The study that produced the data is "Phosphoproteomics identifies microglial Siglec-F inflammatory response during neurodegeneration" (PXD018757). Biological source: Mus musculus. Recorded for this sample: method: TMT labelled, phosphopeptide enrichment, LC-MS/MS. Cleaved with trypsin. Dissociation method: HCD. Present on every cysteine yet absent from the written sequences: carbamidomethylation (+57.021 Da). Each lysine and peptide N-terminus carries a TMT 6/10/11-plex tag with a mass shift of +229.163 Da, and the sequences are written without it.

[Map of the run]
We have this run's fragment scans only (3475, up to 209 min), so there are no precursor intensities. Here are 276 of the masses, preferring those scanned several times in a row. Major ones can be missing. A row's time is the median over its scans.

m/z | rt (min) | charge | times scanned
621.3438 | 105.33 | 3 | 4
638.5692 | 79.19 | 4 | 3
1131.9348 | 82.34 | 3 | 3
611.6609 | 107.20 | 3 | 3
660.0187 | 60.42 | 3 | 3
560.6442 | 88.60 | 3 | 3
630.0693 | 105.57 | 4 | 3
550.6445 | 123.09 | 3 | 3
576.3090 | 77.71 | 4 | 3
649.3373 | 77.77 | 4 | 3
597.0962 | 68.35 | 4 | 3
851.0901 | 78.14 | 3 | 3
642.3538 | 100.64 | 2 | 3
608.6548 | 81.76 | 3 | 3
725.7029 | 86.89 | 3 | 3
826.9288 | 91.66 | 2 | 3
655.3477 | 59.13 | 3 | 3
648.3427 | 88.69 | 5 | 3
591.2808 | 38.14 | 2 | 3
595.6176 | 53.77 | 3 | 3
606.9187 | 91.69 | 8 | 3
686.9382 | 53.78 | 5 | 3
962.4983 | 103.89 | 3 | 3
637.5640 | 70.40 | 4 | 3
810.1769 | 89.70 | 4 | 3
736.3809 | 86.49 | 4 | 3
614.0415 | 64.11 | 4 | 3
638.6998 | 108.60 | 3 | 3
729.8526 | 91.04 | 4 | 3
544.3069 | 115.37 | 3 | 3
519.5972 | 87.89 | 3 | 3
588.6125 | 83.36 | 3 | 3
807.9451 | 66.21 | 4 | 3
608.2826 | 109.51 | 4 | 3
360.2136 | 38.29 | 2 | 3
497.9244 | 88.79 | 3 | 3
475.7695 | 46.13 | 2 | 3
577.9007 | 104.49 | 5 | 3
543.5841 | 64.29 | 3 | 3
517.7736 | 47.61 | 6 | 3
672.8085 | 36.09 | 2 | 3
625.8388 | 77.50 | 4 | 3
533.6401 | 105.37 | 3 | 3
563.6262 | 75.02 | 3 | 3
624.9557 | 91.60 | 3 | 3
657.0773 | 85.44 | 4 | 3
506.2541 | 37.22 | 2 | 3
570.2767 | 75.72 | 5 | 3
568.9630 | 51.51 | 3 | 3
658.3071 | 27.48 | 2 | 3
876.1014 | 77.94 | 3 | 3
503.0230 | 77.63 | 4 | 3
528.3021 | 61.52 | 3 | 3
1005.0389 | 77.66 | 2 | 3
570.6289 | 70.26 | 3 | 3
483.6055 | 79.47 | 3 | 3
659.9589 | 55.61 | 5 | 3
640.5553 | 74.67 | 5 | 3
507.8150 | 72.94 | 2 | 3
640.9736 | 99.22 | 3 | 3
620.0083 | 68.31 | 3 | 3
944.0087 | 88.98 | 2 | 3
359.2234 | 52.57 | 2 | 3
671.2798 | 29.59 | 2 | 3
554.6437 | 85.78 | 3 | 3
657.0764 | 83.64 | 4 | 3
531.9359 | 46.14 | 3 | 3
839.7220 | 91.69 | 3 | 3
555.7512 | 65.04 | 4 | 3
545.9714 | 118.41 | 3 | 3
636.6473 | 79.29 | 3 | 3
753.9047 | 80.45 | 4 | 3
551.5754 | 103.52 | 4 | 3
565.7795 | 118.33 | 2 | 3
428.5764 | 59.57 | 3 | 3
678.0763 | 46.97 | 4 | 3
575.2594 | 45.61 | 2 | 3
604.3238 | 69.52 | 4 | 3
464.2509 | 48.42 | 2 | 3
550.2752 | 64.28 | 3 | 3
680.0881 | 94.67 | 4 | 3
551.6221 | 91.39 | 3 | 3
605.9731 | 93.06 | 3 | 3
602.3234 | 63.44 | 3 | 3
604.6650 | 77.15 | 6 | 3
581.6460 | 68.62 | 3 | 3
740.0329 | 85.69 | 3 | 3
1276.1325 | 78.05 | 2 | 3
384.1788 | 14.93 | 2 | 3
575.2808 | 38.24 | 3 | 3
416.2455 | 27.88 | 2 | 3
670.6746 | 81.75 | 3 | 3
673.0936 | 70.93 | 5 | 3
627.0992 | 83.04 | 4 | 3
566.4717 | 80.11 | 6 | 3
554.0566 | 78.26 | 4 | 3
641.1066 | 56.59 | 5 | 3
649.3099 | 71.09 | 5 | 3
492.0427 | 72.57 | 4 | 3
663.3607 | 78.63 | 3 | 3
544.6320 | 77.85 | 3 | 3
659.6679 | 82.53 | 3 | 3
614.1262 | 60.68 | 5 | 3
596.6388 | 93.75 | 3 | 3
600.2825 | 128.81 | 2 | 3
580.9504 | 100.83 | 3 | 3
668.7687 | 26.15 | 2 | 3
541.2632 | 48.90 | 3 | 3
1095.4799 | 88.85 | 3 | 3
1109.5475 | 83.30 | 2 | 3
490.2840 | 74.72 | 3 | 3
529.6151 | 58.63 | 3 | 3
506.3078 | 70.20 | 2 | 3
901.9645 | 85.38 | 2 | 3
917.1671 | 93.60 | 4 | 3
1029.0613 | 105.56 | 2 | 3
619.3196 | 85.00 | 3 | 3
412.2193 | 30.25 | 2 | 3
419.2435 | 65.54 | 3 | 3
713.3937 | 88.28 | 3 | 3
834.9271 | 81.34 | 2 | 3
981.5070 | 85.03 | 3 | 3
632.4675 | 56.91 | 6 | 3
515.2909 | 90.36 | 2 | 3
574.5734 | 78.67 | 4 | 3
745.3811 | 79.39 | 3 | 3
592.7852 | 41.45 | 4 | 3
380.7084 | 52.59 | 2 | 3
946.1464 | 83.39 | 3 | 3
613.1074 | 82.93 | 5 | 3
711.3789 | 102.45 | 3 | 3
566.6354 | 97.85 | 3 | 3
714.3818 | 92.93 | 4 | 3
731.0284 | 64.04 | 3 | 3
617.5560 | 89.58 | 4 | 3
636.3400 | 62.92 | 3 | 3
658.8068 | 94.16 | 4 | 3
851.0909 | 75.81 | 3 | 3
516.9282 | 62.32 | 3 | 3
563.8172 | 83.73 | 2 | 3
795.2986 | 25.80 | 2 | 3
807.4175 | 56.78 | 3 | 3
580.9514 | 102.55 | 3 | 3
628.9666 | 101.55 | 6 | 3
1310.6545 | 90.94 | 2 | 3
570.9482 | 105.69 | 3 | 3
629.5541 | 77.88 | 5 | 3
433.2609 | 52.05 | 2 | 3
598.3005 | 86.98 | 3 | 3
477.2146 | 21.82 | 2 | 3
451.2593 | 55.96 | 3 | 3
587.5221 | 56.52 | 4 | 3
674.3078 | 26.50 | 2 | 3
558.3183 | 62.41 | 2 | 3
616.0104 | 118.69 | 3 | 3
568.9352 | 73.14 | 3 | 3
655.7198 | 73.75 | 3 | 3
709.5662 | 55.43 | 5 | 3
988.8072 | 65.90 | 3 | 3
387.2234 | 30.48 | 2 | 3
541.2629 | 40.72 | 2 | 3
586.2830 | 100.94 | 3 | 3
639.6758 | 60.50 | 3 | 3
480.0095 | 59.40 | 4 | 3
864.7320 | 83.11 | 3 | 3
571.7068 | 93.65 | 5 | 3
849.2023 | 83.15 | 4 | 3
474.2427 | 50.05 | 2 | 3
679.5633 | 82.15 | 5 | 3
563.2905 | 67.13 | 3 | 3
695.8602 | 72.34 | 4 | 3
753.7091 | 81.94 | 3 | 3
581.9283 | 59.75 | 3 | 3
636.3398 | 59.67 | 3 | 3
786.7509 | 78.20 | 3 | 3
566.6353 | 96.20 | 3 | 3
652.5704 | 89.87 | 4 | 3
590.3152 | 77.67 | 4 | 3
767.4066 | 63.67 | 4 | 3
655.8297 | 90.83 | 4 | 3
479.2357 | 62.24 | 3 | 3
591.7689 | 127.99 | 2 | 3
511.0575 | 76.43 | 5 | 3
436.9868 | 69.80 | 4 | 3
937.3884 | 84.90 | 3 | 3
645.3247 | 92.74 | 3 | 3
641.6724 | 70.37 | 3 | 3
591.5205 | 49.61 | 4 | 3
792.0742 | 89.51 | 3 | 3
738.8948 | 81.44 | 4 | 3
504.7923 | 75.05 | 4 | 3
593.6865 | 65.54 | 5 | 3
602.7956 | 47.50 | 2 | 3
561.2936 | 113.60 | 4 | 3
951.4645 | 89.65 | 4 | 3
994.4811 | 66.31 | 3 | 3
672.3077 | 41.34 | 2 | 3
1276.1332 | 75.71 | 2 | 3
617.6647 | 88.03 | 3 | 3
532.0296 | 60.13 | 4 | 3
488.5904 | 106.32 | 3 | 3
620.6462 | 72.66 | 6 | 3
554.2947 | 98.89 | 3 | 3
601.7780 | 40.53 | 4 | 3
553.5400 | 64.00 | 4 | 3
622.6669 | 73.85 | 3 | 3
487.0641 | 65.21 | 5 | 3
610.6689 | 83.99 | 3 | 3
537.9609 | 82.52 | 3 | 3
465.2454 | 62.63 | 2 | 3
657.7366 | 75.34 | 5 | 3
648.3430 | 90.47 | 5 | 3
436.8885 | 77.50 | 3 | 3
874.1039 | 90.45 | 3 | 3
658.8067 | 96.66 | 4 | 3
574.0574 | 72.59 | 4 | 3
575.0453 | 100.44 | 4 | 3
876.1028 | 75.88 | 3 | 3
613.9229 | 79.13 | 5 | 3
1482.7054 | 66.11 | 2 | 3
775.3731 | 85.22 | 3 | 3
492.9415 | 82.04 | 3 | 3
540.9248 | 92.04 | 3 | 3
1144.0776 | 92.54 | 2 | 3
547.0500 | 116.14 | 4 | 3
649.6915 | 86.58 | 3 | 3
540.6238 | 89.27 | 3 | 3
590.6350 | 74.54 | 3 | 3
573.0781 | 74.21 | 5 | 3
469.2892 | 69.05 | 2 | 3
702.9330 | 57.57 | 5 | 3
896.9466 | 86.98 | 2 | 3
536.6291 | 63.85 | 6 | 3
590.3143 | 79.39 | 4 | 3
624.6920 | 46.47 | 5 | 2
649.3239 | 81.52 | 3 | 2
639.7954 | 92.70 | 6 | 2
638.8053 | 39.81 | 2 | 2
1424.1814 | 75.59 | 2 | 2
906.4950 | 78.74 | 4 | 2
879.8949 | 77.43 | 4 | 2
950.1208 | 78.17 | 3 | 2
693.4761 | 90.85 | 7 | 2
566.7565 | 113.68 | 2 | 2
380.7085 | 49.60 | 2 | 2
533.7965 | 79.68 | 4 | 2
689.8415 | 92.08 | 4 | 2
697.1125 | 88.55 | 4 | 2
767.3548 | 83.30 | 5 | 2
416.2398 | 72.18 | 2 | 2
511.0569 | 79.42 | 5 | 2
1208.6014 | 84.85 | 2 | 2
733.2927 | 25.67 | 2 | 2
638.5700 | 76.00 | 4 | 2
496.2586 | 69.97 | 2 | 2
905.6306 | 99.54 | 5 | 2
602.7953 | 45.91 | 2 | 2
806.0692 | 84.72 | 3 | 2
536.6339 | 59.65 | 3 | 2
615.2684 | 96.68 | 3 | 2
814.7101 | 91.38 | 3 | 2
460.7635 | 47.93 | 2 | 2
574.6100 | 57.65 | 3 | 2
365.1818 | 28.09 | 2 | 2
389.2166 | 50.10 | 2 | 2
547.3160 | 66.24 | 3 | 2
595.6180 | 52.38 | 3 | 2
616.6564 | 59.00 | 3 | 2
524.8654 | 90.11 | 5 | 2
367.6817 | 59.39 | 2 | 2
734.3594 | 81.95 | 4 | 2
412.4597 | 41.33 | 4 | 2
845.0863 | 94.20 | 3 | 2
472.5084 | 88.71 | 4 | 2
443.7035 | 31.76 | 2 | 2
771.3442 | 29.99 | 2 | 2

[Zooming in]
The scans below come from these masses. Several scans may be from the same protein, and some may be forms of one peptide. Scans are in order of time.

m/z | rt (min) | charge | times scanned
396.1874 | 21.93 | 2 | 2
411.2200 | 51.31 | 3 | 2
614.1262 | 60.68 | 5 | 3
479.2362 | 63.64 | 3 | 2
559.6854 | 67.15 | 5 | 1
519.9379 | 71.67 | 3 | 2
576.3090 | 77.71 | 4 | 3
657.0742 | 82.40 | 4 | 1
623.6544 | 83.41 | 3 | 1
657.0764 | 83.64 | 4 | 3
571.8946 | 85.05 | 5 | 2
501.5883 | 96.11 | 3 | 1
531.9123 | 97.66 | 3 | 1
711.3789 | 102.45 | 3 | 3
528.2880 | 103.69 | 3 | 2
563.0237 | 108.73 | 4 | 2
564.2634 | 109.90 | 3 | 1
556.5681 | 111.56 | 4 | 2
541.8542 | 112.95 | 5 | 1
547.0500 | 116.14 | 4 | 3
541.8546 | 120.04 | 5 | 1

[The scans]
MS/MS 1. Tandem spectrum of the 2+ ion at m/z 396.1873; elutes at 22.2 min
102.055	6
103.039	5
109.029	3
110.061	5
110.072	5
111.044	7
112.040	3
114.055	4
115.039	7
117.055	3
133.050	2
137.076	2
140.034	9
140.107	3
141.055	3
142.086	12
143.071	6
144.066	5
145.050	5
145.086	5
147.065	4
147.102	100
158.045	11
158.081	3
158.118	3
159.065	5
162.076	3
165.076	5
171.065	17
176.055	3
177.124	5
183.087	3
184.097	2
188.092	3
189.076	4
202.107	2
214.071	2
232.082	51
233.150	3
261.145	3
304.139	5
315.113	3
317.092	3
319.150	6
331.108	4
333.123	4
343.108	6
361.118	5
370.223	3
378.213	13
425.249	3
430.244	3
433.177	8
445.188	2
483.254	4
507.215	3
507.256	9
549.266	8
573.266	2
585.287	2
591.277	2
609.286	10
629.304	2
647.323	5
ID: no confident match

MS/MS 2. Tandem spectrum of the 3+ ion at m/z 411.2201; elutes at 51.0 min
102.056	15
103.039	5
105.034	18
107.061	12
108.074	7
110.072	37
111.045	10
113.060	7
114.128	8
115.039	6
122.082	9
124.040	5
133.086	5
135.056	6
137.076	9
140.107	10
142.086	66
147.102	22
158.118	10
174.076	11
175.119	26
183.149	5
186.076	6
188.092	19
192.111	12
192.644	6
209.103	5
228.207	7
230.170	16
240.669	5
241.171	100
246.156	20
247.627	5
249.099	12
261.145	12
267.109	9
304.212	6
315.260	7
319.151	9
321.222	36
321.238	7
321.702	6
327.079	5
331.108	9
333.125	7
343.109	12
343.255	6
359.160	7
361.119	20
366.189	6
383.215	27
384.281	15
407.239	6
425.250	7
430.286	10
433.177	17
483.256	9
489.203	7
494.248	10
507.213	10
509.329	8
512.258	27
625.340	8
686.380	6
ID: LS[Phospho]PLEHAR
Confidence: secure, 99%
Other contenders: nothing close
Source protein: Rho GTPase-activating protein 44 (Arhgap44, Q5SSM3)
Ions assigned:
ion	m/z
y1	175.119
y2	246.156
y3	383.215
y3++	192.111
y4	512.258
y5	625.340
b1	343.255
y3-NH3	366.189
y4-H2O	494.248
y4-H2O++	247.627
b3-H3PO4	509.329
a1	315.260
E immonium	102.056
H immonium	110.072
whole tag	230.170

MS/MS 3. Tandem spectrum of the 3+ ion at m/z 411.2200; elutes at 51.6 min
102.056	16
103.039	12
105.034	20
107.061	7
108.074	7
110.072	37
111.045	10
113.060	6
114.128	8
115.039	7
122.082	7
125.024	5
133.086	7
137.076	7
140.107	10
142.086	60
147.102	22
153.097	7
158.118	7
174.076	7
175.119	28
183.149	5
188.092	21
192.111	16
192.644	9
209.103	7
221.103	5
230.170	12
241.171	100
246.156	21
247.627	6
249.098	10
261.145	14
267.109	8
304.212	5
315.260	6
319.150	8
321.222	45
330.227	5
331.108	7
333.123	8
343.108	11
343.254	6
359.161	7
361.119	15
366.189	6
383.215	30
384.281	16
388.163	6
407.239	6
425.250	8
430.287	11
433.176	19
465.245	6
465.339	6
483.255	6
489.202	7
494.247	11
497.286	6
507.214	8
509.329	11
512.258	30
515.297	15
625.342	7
The same precursor as scan 2. Shared peaks include scan 2's b1, y1, y2, y3, y3++, y4 and y5.
ID: LS[Phospho]PLEHAR
Confidence: secure, 99%
Other contenders: nothing close
Source protein: Rho GTPase-activating protein 44 (Arhgap44, Q5SSM3)
Ions assigned:
ion	m/z
y1	175.119
y2	246.156
y3	383.215
y3++	192.111
y4	512.258
y5	625.342
b1	343.254
y3-NH3	366.189
y4-H2O	494.247
y4-H2O++	247.627
b3-H3PO4	509.329
a1	315.260
E immonium	102.056
H immonium	110.072
whole tag	230.170

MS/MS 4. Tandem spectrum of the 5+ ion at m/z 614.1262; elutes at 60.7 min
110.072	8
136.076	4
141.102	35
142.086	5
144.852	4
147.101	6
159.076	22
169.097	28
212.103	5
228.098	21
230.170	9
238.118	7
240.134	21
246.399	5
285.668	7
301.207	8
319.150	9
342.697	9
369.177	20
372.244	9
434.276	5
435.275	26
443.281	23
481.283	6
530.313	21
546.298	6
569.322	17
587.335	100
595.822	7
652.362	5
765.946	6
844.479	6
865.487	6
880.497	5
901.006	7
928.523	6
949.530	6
ID: AAASGPASASAPAAEILLT[Phospho]PAREERPPR
Confidence: probable, 90%
Other contenders: nothing close
Source protein: Integral membrane protein 2C (Itm2c, Q91VK4)
Ions assigned:
ion	m/z
b1	301.207
b2	372.244
b3	443.281
b4	530.313
b5	587.335
y10-H3PO4++	595.822
y11-H3PO4++	652.362
y15-H3PO4++	865.487
y16-H3PO4++	901.006
y17-H3PO4++	949.530
b5-H2O	569.322
int. PA-CO	141.102
int. AS	159.076
int. PA	169.097
int. APA	240.134
int. PAAE	369.177
whole tag	230.170

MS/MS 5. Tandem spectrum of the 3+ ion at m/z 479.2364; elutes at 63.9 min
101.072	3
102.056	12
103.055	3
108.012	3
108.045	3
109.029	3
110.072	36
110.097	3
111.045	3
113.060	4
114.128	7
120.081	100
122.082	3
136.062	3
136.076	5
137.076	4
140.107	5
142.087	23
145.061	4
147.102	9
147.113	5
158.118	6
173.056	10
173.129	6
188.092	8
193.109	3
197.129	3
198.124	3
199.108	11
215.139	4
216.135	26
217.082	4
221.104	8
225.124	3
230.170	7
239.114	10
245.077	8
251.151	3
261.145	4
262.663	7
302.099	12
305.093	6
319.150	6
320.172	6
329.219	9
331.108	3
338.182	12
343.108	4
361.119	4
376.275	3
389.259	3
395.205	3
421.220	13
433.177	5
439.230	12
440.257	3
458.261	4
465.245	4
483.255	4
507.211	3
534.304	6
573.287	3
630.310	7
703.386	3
ID: unknown

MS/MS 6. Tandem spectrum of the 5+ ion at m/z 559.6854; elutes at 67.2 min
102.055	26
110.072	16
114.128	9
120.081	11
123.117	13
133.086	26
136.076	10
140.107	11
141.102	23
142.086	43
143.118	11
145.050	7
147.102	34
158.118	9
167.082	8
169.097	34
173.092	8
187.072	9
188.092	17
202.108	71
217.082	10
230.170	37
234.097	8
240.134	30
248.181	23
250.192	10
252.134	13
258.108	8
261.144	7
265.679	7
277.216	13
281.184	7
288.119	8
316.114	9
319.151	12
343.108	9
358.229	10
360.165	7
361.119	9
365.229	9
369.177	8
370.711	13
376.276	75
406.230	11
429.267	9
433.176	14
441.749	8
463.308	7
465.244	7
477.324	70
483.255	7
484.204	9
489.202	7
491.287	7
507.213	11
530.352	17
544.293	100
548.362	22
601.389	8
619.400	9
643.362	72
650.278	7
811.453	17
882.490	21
ID: QADVPAAVTDAAATT[Phospho]PAAEDAATK
Confidence: uncertain, 55%
Other contenders: QADVPAAVT[Phospho]DAAATTPAAEDAATK (outside chance, 15%); QADVPAAVTDAAAT[Phospho]TPAAEDAATK (outside chance, 15%)
Source protein: Neuromodulin (Gap43, P06837)
Ions assigned, assuming the first:
ion	m/z
y1	376.276
y2	477.324
y3	548.362
y4	619.400
b1	358.229
b2	429.267
b3	544.293
b4	643.362
b6	811.453
b7	882.490
y3-H2O	530.352
y3-H2O++	265.679
y4-H2O	601.389
int. PAA	240.134
int. DAA	258.108
int. TDA	288.119
int. AED	316.114
int. PAAE	369.177
int. PAAED	484.204
E immonium	102.055
whole tag	230.170

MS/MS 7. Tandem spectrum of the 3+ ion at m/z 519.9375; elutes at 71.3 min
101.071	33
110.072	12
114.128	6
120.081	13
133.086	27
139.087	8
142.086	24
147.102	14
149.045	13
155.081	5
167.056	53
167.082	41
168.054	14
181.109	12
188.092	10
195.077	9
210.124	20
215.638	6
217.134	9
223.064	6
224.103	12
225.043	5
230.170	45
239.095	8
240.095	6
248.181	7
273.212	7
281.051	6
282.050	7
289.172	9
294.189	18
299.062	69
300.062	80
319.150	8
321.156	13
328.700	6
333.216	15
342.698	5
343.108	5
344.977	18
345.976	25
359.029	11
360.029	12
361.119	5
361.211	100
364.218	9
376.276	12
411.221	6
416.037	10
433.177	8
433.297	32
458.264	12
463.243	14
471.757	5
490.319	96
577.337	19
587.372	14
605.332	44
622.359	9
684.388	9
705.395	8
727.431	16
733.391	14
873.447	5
ID: MPFQAS[Phospho]PGGK
Confidence: secure, 99%
Other contenders: nothing close
Source protein: Methyl-CpG-binding protein 2 (Mecp2, Q9Z2D6)
Ions assigned:
ion	m/z
y1	376.276
y2	433.297
y3	490.319
y4	587.372
y4++	294.189
b1	361.211
b2	458.264
b3	605.332
b4	733.391
y5-H3PO4++	328.700
y6-H3PO4	727.431
y6-H3PO4++	364.218
b6-H3PO4	873.447
a1	333.216
a3	577.337
a4	705.395
Q immonium	101.071
F immonium	120.081
whole tag	230.170

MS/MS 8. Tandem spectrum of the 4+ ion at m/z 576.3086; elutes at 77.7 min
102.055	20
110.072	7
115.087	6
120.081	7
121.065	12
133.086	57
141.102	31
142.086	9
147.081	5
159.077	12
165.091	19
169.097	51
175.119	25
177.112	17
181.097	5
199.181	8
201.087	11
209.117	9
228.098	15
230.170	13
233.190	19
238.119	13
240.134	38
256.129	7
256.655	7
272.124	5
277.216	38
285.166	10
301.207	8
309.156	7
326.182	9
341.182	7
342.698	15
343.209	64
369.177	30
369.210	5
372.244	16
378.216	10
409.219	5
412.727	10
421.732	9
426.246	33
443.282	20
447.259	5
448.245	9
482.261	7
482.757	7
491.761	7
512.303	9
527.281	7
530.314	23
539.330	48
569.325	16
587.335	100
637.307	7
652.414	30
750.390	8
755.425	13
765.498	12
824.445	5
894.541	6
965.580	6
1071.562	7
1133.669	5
Against scan 4, this peptide measures about 764.39 Da lighter. The peaks in common include that scan's b1, b2, b3, b4 and b5.
ID: AAASGPASASAPAAEILLT[Phospho]PAR
Confidence: secure, 99%
Other contenders: nothing close
Source protein: Integral membrane protein 2C (Itm2c, Q91VK4)
Ions assigned:
ion	m/z
y1	175.119
y3	343.209
y5	637.307
y6	750.390
b1	301.207
b2	372.244
b3	443.282
b4	530.314
b5	587.335
b7	755.425
b11	1071.562
y3-NH3	326.182
y4-H3PO4	426.246
y5-H3PO4	539.330
y6-H3PO4	652.414
y7-H3PO4	765.498
y8-H3PO4	894.541
y9-H3PO4	965.580
y11-H3PO4	1133.669
b4-H2O	512.303
b5-H2O	569.325
b8-H2O	824.445
int. PA-CO	141.102
int. AS	159.077
int. PA	169.097
int. AE	201.087
int. PAS-H2O	238.119
int. APA	240.134
int. PAS	256.129
int. AAE	272.124
int. PAAE	369.177
int. PAAEI	482.261
E immonium	102.055
whole tag	230.170

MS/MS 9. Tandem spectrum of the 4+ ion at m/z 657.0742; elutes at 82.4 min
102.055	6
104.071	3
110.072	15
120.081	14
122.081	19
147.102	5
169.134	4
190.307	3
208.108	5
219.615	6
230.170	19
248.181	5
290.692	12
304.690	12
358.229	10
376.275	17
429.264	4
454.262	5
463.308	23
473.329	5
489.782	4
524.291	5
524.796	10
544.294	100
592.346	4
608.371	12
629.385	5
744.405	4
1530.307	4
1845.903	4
ID: QLHIEGAS[Phospho]LELSDDDTESK
Confidence: favoured, 75%
Other contenders: QLHIEGASLELS[Phospho]DDDTESK (outside chance, 10%)
Source protein: Myosin-10 (Myh10, Q61879)
Ions assigned, assuming the first:
ion	m/z
y1	376.275
y2	463.308
y3	592.346
b1	358.229
b3	608.371
b3++	304.690
b6++	454.262
b7++	489.782
b8-H3PO4++	524.291
E immonium	102.055
H immonium	110.072
whole tag	230.170

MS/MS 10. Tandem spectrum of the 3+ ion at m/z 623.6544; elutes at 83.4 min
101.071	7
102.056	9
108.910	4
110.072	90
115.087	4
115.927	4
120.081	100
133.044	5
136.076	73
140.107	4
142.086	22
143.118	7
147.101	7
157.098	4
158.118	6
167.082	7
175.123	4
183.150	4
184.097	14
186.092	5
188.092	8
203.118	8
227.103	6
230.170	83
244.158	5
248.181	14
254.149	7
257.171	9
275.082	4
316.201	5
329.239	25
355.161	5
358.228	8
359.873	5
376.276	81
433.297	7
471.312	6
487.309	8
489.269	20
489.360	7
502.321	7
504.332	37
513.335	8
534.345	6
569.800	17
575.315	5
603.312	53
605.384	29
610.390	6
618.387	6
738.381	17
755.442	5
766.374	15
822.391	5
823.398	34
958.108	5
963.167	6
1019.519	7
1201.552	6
ID: VCNYGLT[Phospho]FTQK
Confidence: secure, 98%
Other contenders: nothing close
Source protein: Non-selective voltage-gated ion channel VDAC3 (Vdac3, Q60931)
Ions assigned:
ion	m/z
y1	376.276
y2	504.332
y3	605.384
b1	329.239
b2	489.269
b3	603.312
b4	766.374
b5	823.398
y2-NH3	487.309
y2-NH3++	244.158
b7-H3PO4	1019.519
a3	575.315
a4	738.381
int. CN	275.082
Q immonium	101.071
F immonium	120.081
C(cam) immonium	133.044
Y immonium	136.076
whole tag	230.170

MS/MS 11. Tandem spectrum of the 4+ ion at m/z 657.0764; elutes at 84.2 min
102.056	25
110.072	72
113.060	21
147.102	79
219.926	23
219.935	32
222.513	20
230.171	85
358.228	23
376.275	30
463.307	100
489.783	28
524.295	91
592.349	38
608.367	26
ID: QLHIEGAS[Phospho]LELSDDDTESK
Confidence: uncertain, 60%
Other contenders: QLHIEGASLELS[Phospho]DDDTESK (outside chance, 20%); QLHIEGASLELSDDDT[Phospho]ESK (outside chance, 5%)
Source protein: Myosin-10 (Myh10, Q61879)
Ions assigned, assuming the first:
ion	m/z
y1	376.275
y2	463.307
y3	592.349
b1	358.228
b3	608.367
b7++	489.783
b8-H3PO4++	524.295
E immonium	102.056
H immonium	110.072
whole tag	230.171

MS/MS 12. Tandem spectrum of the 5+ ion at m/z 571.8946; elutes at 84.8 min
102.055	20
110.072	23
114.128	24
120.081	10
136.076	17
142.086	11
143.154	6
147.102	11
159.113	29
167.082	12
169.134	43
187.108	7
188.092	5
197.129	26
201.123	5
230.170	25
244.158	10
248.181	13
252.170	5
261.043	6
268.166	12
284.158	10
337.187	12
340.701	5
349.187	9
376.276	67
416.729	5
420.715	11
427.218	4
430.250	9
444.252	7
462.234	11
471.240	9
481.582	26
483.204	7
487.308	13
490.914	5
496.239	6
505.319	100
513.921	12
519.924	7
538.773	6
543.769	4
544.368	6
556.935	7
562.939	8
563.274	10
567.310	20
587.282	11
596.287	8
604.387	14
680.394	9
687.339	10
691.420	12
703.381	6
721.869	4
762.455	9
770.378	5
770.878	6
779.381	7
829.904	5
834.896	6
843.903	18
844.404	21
ID: AEHICT[Phospho]YSLSPSELPVASVEK
Confidence: uncertain, 50%
Other contenders: AEHICTYSLS[Phospho]PSELPVASVEK (outside chance, 35%); AEHICTYS[Phospho]LSPSELPVASVEK (outside chance, 15%)
Source protein: Reticulon-3 (Rtn3, Q9ES97)
Ions assigned, assuming the first:
ion	m/z
y1	376.276
y2	505.319
y3	604.387
y4	691.420
y5	762.455
b2	430.250
b3	567.310
b3++	284.158
b4	680.394
b4++	340.701
b5++	420.715
y2-H2O	487.308
y2-H2O++	244.158
b6-H3PO4++	462.234
b7-H3PO4++	543.769
b8-H3PO4++	587.282
b10-H3PO4++	687.339
b12-H3PO4++	779.381
b13-H3PO4++	843.903
int. SV-CO	159.113
int. PV-CO	169.134
int. SV	187.108
int. PV	197.129
int. SL	201.123
int. PVA	268.166
int. PSEL	427.218
E immonium	102.055
H immonium	110.072
Y immonium	136.076
whole tag	230.170
b13-H3PO4++ 13C	844.404

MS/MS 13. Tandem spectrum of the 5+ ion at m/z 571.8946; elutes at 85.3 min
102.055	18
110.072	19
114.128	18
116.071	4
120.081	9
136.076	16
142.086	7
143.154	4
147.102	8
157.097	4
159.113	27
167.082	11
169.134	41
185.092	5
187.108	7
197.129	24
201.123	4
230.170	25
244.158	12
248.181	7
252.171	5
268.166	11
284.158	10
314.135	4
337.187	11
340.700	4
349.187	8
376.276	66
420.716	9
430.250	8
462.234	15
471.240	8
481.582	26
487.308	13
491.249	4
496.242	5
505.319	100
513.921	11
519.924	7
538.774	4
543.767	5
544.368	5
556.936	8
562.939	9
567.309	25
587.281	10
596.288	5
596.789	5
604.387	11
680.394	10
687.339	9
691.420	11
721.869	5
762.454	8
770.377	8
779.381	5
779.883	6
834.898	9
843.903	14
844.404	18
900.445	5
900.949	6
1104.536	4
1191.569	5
ID: AEHICTYSLS[Phospho]PSELPVASVEK
Confidence: probable, 90%
Other contenders: nothing close
Source protein: Reticulon-3 (Rtn3, Q9ES97)
Ions assigned:
ion	m/z
y1	376.276
y2	505.319
y3	604.387
y4	691.420
y5	762.454
b2	430.250
b3	567.309
b3++	284.158
b4	680.394
b4++	340.700
b5++	420.716
b6++	471.240
b7	1104.536
b8	1191.569
b8++	596.288
y2-H2O	487.308
y2-H2O++	244.158
b6-H2O++	462.234
b7-H2O++	543.767
b8-H2O++	587.281
b10-H3PO4++	687.339
b12-H3PO4++	779.381
b13-H3PO4++	843.903
b14-H3PO4++	900.445
int. PS-CO	157.097
int. SV-CO	159.113
int. PS-H2O	167.082
int. PV-CO	169.134
int. PS	185.092
int. SV	187.108
int. PV	197.129
int. SL	201.123
int. PVA	268.166
int. PSE	314.135
E immonium	102.055
H immonium	110.072
Y immonium	136.076
whole tag	230.170
b8++ 13C	596.789
b12-H3PO4++ 13C	779.883
b13-H3PO4++ 13C	844.404
b14-H3PO4++ 13C	900.949

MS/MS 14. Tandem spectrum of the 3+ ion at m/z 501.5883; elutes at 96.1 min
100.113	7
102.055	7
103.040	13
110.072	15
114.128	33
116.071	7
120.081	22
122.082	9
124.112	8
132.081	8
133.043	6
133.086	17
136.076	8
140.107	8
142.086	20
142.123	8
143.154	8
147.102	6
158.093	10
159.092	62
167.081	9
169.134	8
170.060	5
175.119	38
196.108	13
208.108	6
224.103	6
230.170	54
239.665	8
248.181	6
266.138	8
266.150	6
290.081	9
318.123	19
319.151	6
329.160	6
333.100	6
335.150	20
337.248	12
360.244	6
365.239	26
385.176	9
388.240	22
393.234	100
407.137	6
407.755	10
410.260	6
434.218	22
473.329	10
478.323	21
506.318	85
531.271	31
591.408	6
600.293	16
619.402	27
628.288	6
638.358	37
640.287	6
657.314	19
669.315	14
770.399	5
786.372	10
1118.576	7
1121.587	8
ID: YIIWS[Phospho]PVCR
Confidence: secure, 99%
Other contenders: nothing close
Source protein: Glutathione peroxidase 1 (Gpx1, P11352)
Ions assigned:
ion	m/z
y1	175.119
y2	335.150
y3	434.218
y4	531.271
y4++	266.138
b1	393.234
b2	506.318
b3	619.402
y1-NH3	158.093
y2-NH3	318.123
y5-H3PO4	600.293
y6-H3PO4	786.372
a1	365.239
a2	478.323
a3	591.408
C(cam) immonium	133.043
Y immonium	136.076
W immonium	159.092
whole tag	230.170

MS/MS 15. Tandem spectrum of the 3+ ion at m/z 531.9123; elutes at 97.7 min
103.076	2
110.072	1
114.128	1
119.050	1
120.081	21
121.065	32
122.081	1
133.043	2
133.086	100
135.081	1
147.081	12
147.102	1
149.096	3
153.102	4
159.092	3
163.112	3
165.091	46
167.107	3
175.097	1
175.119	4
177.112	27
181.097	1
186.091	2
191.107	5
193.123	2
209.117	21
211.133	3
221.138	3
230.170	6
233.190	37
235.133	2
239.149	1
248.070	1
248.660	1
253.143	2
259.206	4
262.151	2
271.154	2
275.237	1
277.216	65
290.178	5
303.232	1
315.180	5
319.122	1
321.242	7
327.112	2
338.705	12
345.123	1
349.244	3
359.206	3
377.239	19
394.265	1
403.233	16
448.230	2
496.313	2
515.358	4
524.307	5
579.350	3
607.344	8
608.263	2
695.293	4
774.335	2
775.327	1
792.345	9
ID: FFT[Phospho]PPSCWSR
Confidence: secure, 99%
Other contenders: nothing close
Source protein: [F-actin]-monooxygenase MICAL3 (Mical3, Q8CJ19)
Ions assigned:
ion	m/z
y1	175.119
y2	262.151
y3	448.230
y4	608.263
y5	695.293
y6	792.345
b1	377.239
b2	524.307
y6-H2O	774.335
b3-H3PO4	607.344
a1	349.244
a2	496.313
F immonium	120.081
C(cam) immonium	133.043
W immonium	159.092
whole tag	230.170

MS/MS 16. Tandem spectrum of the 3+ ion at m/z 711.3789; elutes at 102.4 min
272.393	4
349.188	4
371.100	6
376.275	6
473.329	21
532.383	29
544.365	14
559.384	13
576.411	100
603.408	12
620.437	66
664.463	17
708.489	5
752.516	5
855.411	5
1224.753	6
ID: SFDFEGSLS[Phospho]PVIAPK
Confidence: favoured, 65%
Other contenders: SFDFEGS[Phospho]LSPVIAPK (outside chance, 20%)
Source protein: Anaphase-promoting complex subunit 1 (Anapc1, P53995)
Ions assigned, assuming the first:
ion	m/z
y1	376.275
y2	473.329
y3	544.365
b5	855.411

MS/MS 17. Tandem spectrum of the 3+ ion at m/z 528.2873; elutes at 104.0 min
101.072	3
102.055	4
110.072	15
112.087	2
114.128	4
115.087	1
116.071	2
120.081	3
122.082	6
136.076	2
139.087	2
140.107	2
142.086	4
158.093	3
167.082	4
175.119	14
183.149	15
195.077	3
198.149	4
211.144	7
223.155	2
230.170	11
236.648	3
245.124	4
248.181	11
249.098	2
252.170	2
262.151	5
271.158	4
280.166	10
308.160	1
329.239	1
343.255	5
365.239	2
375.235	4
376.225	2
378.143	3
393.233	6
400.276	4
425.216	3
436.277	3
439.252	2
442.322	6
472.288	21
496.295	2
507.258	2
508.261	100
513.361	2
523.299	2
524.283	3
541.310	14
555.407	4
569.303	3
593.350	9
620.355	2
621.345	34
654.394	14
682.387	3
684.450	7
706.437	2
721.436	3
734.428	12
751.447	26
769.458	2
ID: YDILPLS[Phospho]PLSR
Confidence: secure, 99%
Other contenders: nothing close
Source protein: CTD nuclear envelope phosphatase 1 (Ctdnep1, Q3TP92)
Ions assigned:
ion	m/z
y1	175.119
y2	262.151
y3	375.235
y4	472.288
y4++	236.648
y7++	425.216
b1	393.233
b2	508.261
b3	621.345
b4	734.428
y1-NH3	158.093
y2-NH3	245.124
y5-H3PO4	541.310
y5-H3PO4++	271.158
y6-H3PO4	654.394
y7-H3PO4	751.447
y7-H3PO4++	376.225
a1	365.239
a3	593.350
a4	706.437
int. LP-CO	183.149
int. LP	211.144
int. PLS[Phospho]	378.143
int. DILP	439.252
R-NH3 immonium	112.087
Y immonium	136.076
whole tag	230.170

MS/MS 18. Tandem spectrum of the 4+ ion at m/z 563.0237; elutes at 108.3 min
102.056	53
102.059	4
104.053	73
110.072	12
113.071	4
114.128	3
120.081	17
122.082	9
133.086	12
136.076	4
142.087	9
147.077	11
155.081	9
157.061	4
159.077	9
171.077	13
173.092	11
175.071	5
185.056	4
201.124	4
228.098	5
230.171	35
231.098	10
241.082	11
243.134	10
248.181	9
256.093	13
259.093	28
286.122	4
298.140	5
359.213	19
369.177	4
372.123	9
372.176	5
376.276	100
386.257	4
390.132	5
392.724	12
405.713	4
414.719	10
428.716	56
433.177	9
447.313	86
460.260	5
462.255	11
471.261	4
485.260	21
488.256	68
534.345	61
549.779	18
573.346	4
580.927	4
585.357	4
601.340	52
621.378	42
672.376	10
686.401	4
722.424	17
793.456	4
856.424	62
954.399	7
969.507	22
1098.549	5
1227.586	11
ID: EELAS[Phospho]DLEEMATSSAK
Confidence: secure, 99%
Other contenders: nothing close
Source protein: Nucleolar protein 56 (Nop56, Q9D6Z1)
Ions assigned:
ion	m/z
y1	376.276
y2	447.313
y3	534.345
y4	621.378
y5	722.424
y6	793.456
b1	359.213
b2	488.256
b3	601.340
b4	672.376
b6	954.399
b6-H3PO4	856.424
b7-H3PO4	969.507
b8-H3PO4	1098.549
b9-H3PO4	1227.586
a2	460.260
a3	573.346
int. SS-CO	147.077
int. AT-H2O	155.081
int. SS-H2O	157.061
int. SA	159.077
int. AT	173.092
int. SS	175.071
int. EE-CO	231.098
int. EE-H2O	241.082
int. EL	243.134
int. EE	259.093
int. EEM-H2O	372.123
int. LEE	372.176
int. EEM	390.132
int. EMAT	433.177
E immonium	102.056
M immonium	104.053
whole tag	230.171

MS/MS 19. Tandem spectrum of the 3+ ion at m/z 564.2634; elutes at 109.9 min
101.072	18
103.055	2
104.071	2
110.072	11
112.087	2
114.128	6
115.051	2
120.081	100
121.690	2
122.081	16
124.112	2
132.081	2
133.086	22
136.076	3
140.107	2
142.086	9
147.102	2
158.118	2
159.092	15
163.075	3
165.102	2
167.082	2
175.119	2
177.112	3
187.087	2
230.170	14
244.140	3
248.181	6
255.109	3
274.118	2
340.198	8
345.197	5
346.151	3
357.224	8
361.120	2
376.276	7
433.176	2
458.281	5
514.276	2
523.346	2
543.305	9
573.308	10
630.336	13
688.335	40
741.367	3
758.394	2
ID: DLDDFQSWLS[Phospho]R
Confidence: secure, 99%
Other contenders: nothing close
Source protein: Spectrin beta chain, non-erythrocytic 1 (Sptbn1, Q62261)
Ions assigned:
ion	m/z
y1	175.119
b1	345.197
b2	458.281
b3	573.308
b4	688.335
y2-H3PO4	244.140
y3-H3PO4	357.224
y4-H3PO4	543.305
y5-H3PO4	630.336
y6-H3PO4	758.394
int. SW	274.118
Q immonium	101.072
R-NH3 immonium	112.087
F immonium	120.081
W immonium	159.092
whole tag	230.170

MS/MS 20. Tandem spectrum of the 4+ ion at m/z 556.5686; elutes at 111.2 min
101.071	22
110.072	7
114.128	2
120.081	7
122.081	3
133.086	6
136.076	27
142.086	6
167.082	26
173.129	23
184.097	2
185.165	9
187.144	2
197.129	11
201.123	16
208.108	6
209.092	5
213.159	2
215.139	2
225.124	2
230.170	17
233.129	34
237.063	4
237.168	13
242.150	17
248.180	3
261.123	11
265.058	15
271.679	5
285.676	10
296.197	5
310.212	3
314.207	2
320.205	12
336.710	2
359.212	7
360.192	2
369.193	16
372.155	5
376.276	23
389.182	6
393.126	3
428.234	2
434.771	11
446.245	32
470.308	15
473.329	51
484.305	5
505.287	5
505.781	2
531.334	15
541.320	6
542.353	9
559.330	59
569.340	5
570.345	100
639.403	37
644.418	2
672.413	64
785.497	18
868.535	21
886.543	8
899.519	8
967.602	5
ID: ESILLTVIQPYPS[Phospho]PK
Confidence: secure, 99%
Other contenders: nothing close
Source protein: FERM and PDZ domain-containing protein 4 (Frmpd4, A2AFR3)
Ions assigned:
ion	m/z
y1	376.276
y2	473.329
y2++	237.168
y4++	369.193
b1	359.212
b2	446.245
b3	559.330
b4	672.413
b5	785.497
b6	886.543
y3-H3PO4	542.353
y3-H3PO4++	271.679
y4-H3PO4	639.403
y4-H3PO4++	320.205
y4-H2O++	360.192
y6-H3PO4	899.519
b2-H2O	428.234
b3-H2O	541.320
b6-H2O	868.535
b7-H2O	967.602
a3	531.334
a4	644.418
int. SI-CO	173.129
int. VI-CO	185.165
int. LT-CO	187.144
int. LT-H2O	197.129
int. SI	201.123
int. VI	213.159
int. LT	215.139
int. PY-CO	233.129
int. PS[Phospho]-CO	237.063
int. IQ	242.150
int. PY	261.123
int. PS[Phospho]	265.058
int. SIL-H2O	296.197
int. SIL	314.207
int. QPY	389.182
Q immonium	101.071
Y immonium	136.076
whole tag	230.170

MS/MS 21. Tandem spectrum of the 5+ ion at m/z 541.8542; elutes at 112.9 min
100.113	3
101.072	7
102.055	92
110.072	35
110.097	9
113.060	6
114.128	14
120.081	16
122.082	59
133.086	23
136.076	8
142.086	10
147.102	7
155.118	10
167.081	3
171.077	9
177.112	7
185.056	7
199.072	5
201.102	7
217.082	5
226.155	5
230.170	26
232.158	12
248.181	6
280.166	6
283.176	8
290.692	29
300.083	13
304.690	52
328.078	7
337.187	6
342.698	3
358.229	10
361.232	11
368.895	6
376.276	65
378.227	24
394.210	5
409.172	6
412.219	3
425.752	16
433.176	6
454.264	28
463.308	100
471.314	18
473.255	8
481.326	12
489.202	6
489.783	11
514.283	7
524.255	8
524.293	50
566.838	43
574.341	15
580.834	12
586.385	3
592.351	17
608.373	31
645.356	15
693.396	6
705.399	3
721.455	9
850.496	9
ID: QLHIEGAS[Phospho]LELS[Phospho]DDDTESK
Confidence: probable, 95%
Other contenders: nothing close
Source protein: Myosin-10 (Myh10, Q61879)
Ions assigned:
ion	m/z
y1	376.276
y2	463.308
y2++	232.158
y3	592.351
y4	693.396
b1	358.229
b2	471.314
b3	608.373
b3++	304.690
b4	721.455
b4++	361.232
b5	850.496
b5++	425.752
b6++	454.264
b7++	489.783
y3-H2O	574.341
b8-H3PO4++	524.293
b9-H3PO4++	580.834
b10-H3PO4++	645.356
int. DT-H2O	199.072
int. DT	217.082
Q immonium	101.072
E immonium	102.055
H immonium	110.072
whole tag	230.170

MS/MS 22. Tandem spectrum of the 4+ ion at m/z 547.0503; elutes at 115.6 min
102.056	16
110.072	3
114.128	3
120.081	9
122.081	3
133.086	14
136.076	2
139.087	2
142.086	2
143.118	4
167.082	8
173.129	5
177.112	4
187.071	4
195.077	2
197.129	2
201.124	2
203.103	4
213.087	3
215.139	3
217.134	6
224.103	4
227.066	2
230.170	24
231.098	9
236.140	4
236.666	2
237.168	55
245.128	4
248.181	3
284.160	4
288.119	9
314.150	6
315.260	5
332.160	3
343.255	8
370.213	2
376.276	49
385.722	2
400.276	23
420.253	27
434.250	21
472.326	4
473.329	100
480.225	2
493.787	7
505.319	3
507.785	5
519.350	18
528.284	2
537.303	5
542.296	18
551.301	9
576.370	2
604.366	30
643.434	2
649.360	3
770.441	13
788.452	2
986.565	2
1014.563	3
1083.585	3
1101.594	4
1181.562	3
ID: IGFGPS[Phospho]PFSLTEGLPK
Confidence: secure, 99%
Other contenders: nothing close
Source protein: Neurofilament heavy polypeptide (Nefh, P19246)
Ions assigned:
ion	m/z
y1	376.276
y2	473.329
y2++	237.168
y4	643.434
b1	343.255
b2	400.276
b4	604.366
b6-H3PO4	770.441
b8-H3PO4	1014.563
b9-H3PO4	1101.594
b9-H2O	1181.562
a1	315.260
a3	519.350
a4	576.370
int. SL-CO	173.129
int. EG	187.071
int. LT-H2O	197.129
int. SL	201.124
int. TE-CO	203.103
int. TE-H2O	213.087
int. LT	215.139
int. PF-CO	217.134
int. TE	231.098
int. PF	245.128
int. TEG	288.119
int. PFS-H2O	314.150
int. PFS	332.160
E immonium	102.056
F immonium	120.081
whole tag	230.170

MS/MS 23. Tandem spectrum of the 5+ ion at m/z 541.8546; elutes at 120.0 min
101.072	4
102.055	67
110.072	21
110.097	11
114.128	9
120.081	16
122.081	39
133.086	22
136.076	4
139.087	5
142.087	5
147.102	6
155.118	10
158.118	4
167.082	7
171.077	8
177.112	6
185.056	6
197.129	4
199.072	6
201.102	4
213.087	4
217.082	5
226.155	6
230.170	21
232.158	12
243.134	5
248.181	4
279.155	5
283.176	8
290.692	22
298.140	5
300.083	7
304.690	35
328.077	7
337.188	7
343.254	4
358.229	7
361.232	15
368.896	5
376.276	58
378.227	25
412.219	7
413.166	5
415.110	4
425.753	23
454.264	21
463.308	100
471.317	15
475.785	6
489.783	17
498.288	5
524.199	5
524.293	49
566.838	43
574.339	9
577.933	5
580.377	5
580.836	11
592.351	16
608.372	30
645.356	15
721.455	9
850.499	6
The same precursor as scan 21, but 7 min later. The peaks in common include scan 21's b5, b5++, b6++, b7++, y1, y2, y2++ and y3.
ID: QLHIEGAS[Phospho]LELS[Phospho]DDDTESK
Confidence: favoured, 80%
Other contenders: QLHIEGAS[Phospho]LELSDDDT[Phospho]ESK (outside chance, 20%)
Source protein: Myosin-10 (Myh10, Q61879)
Ions assigned, assuming the first:
ion	m/z
y1	376.276
y2	463.308
y2++	232.158
y3	592.351
b1	358.229
b2	471.317
b3	608.372
b3++	304.690
b4	721.455
b4++	361.232
b5	850.499
b5++	425.753
b6++	454.264
b7++	489.783
y3-H2O	574.339
b8-H3PO4++	524.293
b9-H3PO4++	580.836
b10-H3PO4++	645.356
a3	580.377
int. DT-H2O	199.072
int. DT	217.082
int. IE	243.134
Q immonium	101.072
E immonium	102.055
H immonium	110.072
whole tag	230.170

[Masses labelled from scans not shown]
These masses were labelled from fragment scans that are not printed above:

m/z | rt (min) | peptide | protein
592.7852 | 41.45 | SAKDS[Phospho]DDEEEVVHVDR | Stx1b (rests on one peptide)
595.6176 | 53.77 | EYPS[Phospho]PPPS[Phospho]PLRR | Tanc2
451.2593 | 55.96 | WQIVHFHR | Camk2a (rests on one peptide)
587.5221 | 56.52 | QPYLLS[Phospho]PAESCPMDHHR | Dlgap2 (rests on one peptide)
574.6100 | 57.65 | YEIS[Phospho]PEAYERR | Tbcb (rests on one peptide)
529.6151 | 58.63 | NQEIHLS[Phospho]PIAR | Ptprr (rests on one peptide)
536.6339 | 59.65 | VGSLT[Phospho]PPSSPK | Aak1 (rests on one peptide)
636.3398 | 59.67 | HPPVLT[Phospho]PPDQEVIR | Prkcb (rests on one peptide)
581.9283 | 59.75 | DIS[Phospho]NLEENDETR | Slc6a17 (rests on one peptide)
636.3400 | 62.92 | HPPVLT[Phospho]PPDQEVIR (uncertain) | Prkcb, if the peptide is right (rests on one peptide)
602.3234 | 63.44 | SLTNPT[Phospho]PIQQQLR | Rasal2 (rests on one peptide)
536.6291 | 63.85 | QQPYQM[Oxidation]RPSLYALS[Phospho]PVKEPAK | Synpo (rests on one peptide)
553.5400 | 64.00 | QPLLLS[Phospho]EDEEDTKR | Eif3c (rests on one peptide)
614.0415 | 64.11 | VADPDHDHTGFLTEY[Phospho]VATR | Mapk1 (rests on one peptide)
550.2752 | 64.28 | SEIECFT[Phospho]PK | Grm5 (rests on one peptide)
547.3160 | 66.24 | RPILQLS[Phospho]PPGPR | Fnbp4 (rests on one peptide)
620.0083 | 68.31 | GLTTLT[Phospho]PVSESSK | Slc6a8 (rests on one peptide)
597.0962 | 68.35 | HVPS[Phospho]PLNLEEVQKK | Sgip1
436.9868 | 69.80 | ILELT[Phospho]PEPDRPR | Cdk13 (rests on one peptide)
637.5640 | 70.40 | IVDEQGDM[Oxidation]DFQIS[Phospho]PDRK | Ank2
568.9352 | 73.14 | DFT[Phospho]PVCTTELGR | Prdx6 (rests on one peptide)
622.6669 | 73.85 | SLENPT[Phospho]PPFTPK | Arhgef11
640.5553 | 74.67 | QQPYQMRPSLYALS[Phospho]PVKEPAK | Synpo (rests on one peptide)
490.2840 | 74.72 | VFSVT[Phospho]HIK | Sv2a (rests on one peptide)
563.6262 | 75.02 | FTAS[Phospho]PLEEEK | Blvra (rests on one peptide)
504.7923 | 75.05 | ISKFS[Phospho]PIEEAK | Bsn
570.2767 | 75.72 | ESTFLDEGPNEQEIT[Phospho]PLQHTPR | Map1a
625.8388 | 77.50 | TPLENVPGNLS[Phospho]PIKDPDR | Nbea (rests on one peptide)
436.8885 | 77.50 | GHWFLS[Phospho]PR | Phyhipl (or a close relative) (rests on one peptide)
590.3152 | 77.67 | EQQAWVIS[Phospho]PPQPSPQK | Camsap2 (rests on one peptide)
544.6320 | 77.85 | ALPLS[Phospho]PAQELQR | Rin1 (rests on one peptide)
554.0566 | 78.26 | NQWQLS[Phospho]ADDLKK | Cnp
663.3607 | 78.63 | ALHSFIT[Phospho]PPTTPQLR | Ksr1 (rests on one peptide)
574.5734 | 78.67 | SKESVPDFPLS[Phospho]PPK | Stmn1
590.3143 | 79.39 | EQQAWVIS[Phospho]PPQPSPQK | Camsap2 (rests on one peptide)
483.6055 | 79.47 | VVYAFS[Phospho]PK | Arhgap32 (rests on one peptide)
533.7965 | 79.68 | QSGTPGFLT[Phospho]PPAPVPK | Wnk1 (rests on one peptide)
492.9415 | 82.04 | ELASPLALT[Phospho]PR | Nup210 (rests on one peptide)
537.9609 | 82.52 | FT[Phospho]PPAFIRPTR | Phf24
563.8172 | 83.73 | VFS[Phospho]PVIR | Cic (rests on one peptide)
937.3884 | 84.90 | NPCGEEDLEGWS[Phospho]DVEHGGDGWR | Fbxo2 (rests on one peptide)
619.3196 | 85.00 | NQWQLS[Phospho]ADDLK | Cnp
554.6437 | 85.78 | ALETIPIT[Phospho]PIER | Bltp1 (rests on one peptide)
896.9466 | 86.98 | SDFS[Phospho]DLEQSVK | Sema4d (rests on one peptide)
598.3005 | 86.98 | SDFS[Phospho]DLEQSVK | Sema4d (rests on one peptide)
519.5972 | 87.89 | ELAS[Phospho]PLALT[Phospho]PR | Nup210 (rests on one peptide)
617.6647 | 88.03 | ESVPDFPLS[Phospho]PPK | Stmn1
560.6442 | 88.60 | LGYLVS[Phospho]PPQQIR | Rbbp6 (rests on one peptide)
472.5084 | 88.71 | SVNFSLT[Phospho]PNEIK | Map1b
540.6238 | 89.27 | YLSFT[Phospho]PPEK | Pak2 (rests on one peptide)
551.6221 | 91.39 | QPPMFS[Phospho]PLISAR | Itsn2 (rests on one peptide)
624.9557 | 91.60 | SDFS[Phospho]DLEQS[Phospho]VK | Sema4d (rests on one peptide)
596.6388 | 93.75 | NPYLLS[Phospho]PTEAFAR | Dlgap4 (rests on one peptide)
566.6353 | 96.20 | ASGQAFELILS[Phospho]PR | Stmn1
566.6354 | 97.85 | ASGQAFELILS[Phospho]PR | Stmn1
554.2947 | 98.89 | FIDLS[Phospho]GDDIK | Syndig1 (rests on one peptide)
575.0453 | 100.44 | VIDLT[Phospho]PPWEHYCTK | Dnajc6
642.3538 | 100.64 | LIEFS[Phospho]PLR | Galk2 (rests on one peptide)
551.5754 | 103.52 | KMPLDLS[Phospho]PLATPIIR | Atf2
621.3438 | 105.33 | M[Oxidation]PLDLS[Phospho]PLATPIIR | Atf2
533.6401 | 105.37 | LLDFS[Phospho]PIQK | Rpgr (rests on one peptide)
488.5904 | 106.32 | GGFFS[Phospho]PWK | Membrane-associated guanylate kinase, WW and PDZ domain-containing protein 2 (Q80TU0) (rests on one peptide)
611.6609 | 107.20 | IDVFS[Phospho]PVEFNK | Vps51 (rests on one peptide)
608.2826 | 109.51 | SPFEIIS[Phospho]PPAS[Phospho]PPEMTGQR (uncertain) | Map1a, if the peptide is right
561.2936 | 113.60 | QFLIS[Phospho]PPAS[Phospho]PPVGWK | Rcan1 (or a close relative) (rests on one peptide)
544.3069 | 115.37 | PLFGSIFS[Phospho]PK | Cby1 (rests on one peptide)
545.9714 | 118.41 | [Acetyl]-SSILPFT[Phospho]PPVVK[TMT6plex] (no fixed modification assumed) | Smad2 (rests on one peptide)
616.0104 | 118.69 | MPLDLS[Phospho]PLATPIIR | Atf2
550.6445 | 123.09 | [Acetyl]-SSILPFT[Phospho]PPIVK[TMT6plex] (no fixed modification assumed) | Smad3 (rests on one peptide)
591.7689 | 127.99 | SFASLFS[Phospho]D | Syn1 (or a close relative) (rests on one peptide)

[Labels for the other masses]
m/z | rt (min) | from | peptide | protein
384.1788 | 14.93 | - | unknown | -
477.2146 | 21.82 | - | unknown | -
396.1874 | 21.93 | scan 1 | unknown | -
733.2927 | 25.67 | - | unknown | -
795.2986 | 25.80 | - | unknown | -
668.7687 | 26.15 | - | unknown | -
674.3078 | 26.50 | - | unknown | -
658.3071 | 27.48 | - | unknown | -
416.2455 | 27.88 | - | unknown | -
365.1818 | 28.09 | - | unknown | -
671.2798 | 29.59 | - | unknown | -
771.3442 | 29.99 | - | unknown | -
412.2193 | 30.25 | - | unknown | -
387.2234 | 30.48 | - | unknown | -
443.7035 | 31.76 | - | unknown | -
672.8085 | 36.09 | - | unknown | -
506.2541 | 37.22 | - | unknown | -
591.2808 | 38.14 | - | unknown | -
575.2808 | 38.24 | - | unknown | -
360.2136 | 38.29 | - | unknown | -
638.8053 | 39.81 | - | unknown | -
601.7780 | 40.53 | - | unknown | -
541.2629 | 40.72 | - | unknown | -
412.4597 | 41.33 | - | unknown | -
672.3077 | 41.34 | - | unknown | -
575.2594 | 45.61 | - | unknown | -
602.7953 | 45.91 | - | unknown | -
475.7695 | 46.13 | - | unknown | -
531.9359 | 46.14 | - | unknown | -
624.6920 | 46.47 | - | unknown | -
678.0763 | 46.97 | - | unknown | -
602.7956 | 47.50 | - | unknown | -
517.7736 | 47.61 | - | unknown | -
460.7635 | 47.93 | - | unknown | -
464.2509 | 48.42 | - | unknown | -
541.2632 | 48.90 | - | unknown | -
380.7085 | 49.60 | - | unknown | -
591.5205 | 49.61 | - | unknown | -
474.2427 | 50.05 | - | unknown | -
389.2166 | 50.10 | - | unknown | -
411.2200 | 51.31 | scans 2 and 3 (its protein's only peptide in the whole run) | LS[Phospho]PLEHAR | Arhgap44 (rests on one peptide)
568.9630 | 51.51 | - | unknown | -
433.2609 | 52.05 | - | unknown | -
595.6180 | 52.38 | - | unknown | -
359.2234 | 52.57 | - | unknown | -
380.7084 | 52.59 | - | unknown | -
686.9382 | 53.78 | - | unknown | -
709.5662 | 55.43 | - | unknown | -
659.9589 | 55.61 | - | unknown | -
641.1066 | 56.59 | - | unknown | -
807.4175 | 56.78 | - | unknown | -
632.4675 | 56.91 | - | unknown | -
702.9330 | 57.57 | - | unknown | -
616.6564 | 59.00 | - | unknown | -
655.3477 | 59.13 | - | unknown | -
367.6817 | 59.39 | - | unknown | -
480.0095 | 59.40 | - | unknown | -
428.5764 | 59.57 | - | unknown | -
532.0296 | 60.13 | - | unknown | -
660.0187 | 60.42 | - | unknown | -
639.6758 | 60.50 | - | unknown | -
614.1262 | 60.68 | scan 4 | AAASGPASASAPAAEILLT[Phospho]PAREERPPR | Itm2c
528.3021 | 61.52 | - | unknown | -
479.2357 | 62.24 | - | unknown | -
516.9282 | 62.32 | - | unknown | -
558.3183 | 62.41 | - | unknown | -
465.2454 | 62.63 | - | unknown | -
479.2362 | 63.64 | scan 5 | unknown | -
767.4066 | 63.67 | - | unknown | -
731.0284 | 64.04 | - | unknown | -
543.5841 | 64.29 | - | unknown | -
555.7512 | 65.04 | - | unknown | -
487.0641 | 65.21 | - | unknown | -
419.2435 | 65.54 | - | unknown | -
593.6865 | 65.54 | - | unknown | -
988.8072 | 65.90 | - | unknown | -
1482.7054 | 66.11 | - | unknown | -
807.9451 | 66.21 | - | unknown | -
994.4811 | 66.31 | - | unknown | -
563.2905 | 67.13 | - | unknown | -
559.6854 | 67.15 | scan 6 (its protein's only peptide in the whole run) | QADVPAAVTDAAATT[Phospho]PAAEDAATK (site uncertain) | Gap43 (rests on one peptide)
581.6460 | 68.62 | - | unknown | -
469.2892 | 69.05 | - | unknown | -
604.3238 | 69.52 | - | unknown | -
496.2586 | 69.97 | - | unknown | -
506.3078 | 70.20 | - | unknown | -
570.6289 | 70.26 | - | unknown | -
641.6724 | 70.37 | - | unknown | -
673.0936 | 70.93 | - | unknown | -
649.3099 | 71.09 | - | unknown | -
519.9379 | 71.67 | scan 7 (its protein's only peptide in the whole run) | MPFQAS[Phospho]PGGK | Mecp2 (rests on one peptide)
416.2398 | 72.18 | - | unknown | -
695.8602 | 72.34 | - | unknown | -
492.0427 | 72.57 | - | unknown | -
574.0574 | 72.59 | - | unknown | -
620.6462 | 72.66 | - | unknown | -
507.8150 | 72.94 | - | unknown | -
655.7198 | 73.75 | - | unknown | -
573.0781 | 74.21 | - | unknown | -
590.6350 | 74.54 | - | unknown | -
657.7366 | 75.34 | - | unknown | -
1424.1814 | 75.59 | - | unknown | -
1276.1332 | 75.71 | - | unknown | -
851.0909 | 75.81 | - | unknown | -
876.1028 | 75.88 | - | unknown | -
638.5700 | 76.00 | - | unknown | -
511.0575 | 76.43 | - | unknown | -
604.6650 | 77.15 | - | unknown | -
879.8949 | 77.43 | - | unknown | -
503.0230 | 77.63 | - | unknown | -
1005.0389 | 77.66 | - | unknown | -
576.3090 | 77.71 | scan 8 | AAASGPASASAPAAEILLT[Phospho]PAR | Itm2c
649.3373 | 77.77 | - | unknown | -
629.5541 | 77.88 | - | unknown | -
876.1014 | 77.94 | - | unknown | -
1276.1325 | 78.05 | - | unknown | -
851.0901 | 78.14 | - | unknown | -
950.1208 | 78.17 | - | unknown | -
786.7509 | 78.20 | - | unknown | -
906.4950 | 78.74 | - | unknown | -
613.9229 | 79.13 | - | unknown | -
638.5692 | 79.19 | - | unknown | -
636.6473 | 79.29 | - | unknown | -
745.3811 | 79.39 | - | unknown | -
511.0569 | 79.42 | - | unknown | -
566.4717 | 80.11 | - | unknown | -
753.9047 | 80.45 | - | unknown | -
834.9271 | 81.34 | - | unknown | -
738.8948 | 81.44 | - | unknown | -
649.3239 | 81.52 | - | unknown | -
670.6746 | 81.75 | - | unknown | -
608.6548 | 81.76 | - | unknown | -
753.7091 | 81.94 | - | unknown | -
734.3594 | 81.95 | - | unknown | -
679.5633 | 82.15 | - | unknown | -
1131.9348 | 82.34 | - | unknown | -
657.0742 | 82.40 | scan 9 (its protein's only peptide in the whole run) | QLHIEGAS[Phospho]LELSDDDTESK (site uncertain) | Myh10 (rests on one peptide)
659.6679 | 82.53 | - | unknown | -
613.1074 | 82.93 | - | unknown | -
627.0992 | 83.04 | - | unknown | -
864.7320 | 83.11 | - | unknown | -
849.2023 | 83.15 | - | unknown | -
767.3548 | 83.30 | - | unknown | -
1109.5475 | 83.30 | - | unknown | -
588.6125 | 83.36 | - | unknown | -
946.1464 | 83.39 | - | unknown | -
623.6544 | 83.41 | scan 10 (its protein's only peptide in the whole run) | VCNYGLT[Phospho]FTQK | Vdac3 (rests on one peptide)
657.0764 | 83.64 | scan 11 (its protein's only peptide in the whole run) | QLHIEGAS[Phospho]LELSDDDTESK (site uncertain) | Myh10 (rests on one peptide)
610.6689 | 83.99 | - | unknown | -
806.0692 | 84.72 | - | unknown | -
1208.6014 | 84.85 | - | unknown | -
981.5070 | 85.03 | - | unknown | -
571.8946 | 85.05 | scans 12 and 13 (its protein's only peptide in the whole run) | AEHICTYSLS[Phospho]PSELPVASVEK | Rtn3 (rests on one peptide)
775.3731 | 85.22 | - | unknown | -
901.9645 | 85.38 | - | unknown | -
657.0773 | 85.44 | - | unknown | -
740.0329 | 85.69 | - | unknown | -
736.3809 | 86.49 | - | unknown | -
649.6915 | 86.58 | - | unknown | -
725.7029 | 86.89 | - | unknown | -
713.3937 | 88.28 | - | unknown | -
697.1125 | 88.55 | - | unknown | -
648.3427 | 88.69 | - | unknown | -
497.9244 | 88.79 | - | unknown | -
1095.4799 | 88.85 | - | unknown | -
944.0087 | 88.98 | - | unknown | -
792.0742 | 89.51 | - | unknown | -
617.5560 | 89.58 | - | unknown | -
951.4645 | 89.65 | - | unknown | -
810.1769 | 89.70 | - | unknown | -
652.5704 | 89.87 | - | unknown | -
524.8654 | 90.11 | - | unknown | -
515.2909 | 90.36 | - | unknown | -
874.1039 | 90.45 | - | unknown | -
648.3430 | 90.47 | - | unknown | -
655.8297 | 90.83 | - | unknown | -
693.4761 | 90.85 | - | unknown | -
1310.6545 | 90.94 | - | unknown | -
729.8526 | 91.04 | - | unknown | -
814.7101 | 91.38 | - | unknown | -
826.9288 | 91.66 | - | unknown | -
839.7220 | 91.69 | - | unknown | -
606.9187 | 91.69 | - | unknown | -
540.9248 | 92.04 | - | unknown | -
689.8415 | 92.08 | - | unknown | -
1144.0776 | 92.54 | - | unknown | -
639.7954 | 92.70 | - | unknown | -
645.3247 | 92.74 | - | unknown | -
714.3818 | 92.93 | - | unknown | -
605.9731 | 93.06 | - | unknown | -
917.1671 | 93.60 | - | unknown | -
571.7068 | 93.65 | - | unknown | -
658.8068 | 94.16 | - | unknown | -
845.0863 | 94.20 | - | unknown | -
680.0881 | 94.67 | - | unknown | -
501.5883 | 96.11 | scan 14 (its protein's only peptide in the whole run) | YIIWS[Phospho]PVCR | Gpx1 (rests on one peptide)
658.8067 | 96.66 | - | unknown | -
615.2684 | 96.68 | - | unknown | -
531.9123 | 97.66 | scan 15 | FFT[Phospho]PPSCWSR | Mical3
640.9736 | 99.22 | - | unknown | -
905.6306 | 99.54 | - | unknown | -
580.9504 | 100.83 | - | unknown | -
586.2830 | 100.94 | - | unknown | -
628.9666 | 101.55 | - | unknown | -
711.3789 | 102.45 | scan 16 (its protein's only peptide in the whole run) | SFDFEGSLS[Phospho]PVIAPK (site uncertain) | Anapc1 (rests on one peptide)
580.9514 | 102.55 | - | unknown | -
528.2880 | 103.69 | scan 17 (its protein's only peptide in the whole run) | YDILPLS[Phospho]PLSR | Ctdnep1 (rests on one peptide)
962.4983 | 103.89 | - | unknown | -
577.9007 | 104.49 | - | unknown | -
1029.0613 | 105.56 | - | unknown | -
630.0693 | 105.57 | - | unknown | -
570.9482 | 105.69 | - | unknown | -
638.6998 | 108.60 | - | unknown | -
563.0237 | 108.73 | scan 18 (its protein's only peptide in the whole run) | EELAS[Phospho]DLEEMATSSAK | Nop56 (rests on one peptide)
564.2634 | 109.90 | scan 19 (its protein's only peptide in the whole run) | DLDDFQSWLS[Phospho]R | Sptbn1 (rests on one peptide)
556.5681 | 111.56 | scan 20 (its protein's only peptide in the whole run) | ESILLTVIQPYPS[Phospho]PK | Frmpd4 (rests on one peptide)
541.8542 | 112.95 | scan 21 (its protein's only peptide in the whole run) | QLHIEGAS[Phospho]LELS[Phospho]DDDTESK | Myh10 (rests on one peptide)
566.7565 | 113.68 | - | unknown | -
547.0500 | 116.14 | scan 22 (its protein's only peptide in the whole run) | IGFGPS[Phospho]PFSLTEGLPK | Nefh (rests on one peptide)
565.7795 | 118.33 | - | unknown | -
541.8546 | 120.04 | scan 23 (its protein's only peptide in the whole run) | QLHIEGAS[Phospho]LELS[Phospho]DDDTESK (site uncertain) | Myh10 (rests on one peptide)
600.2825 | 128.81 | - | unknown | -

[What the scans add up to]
- Scans 4 and 8: 2 peptides of Integral membrane protein 2C (Itm2c, Q91VK4). These scans cover residues 21-48 of its 269 residues.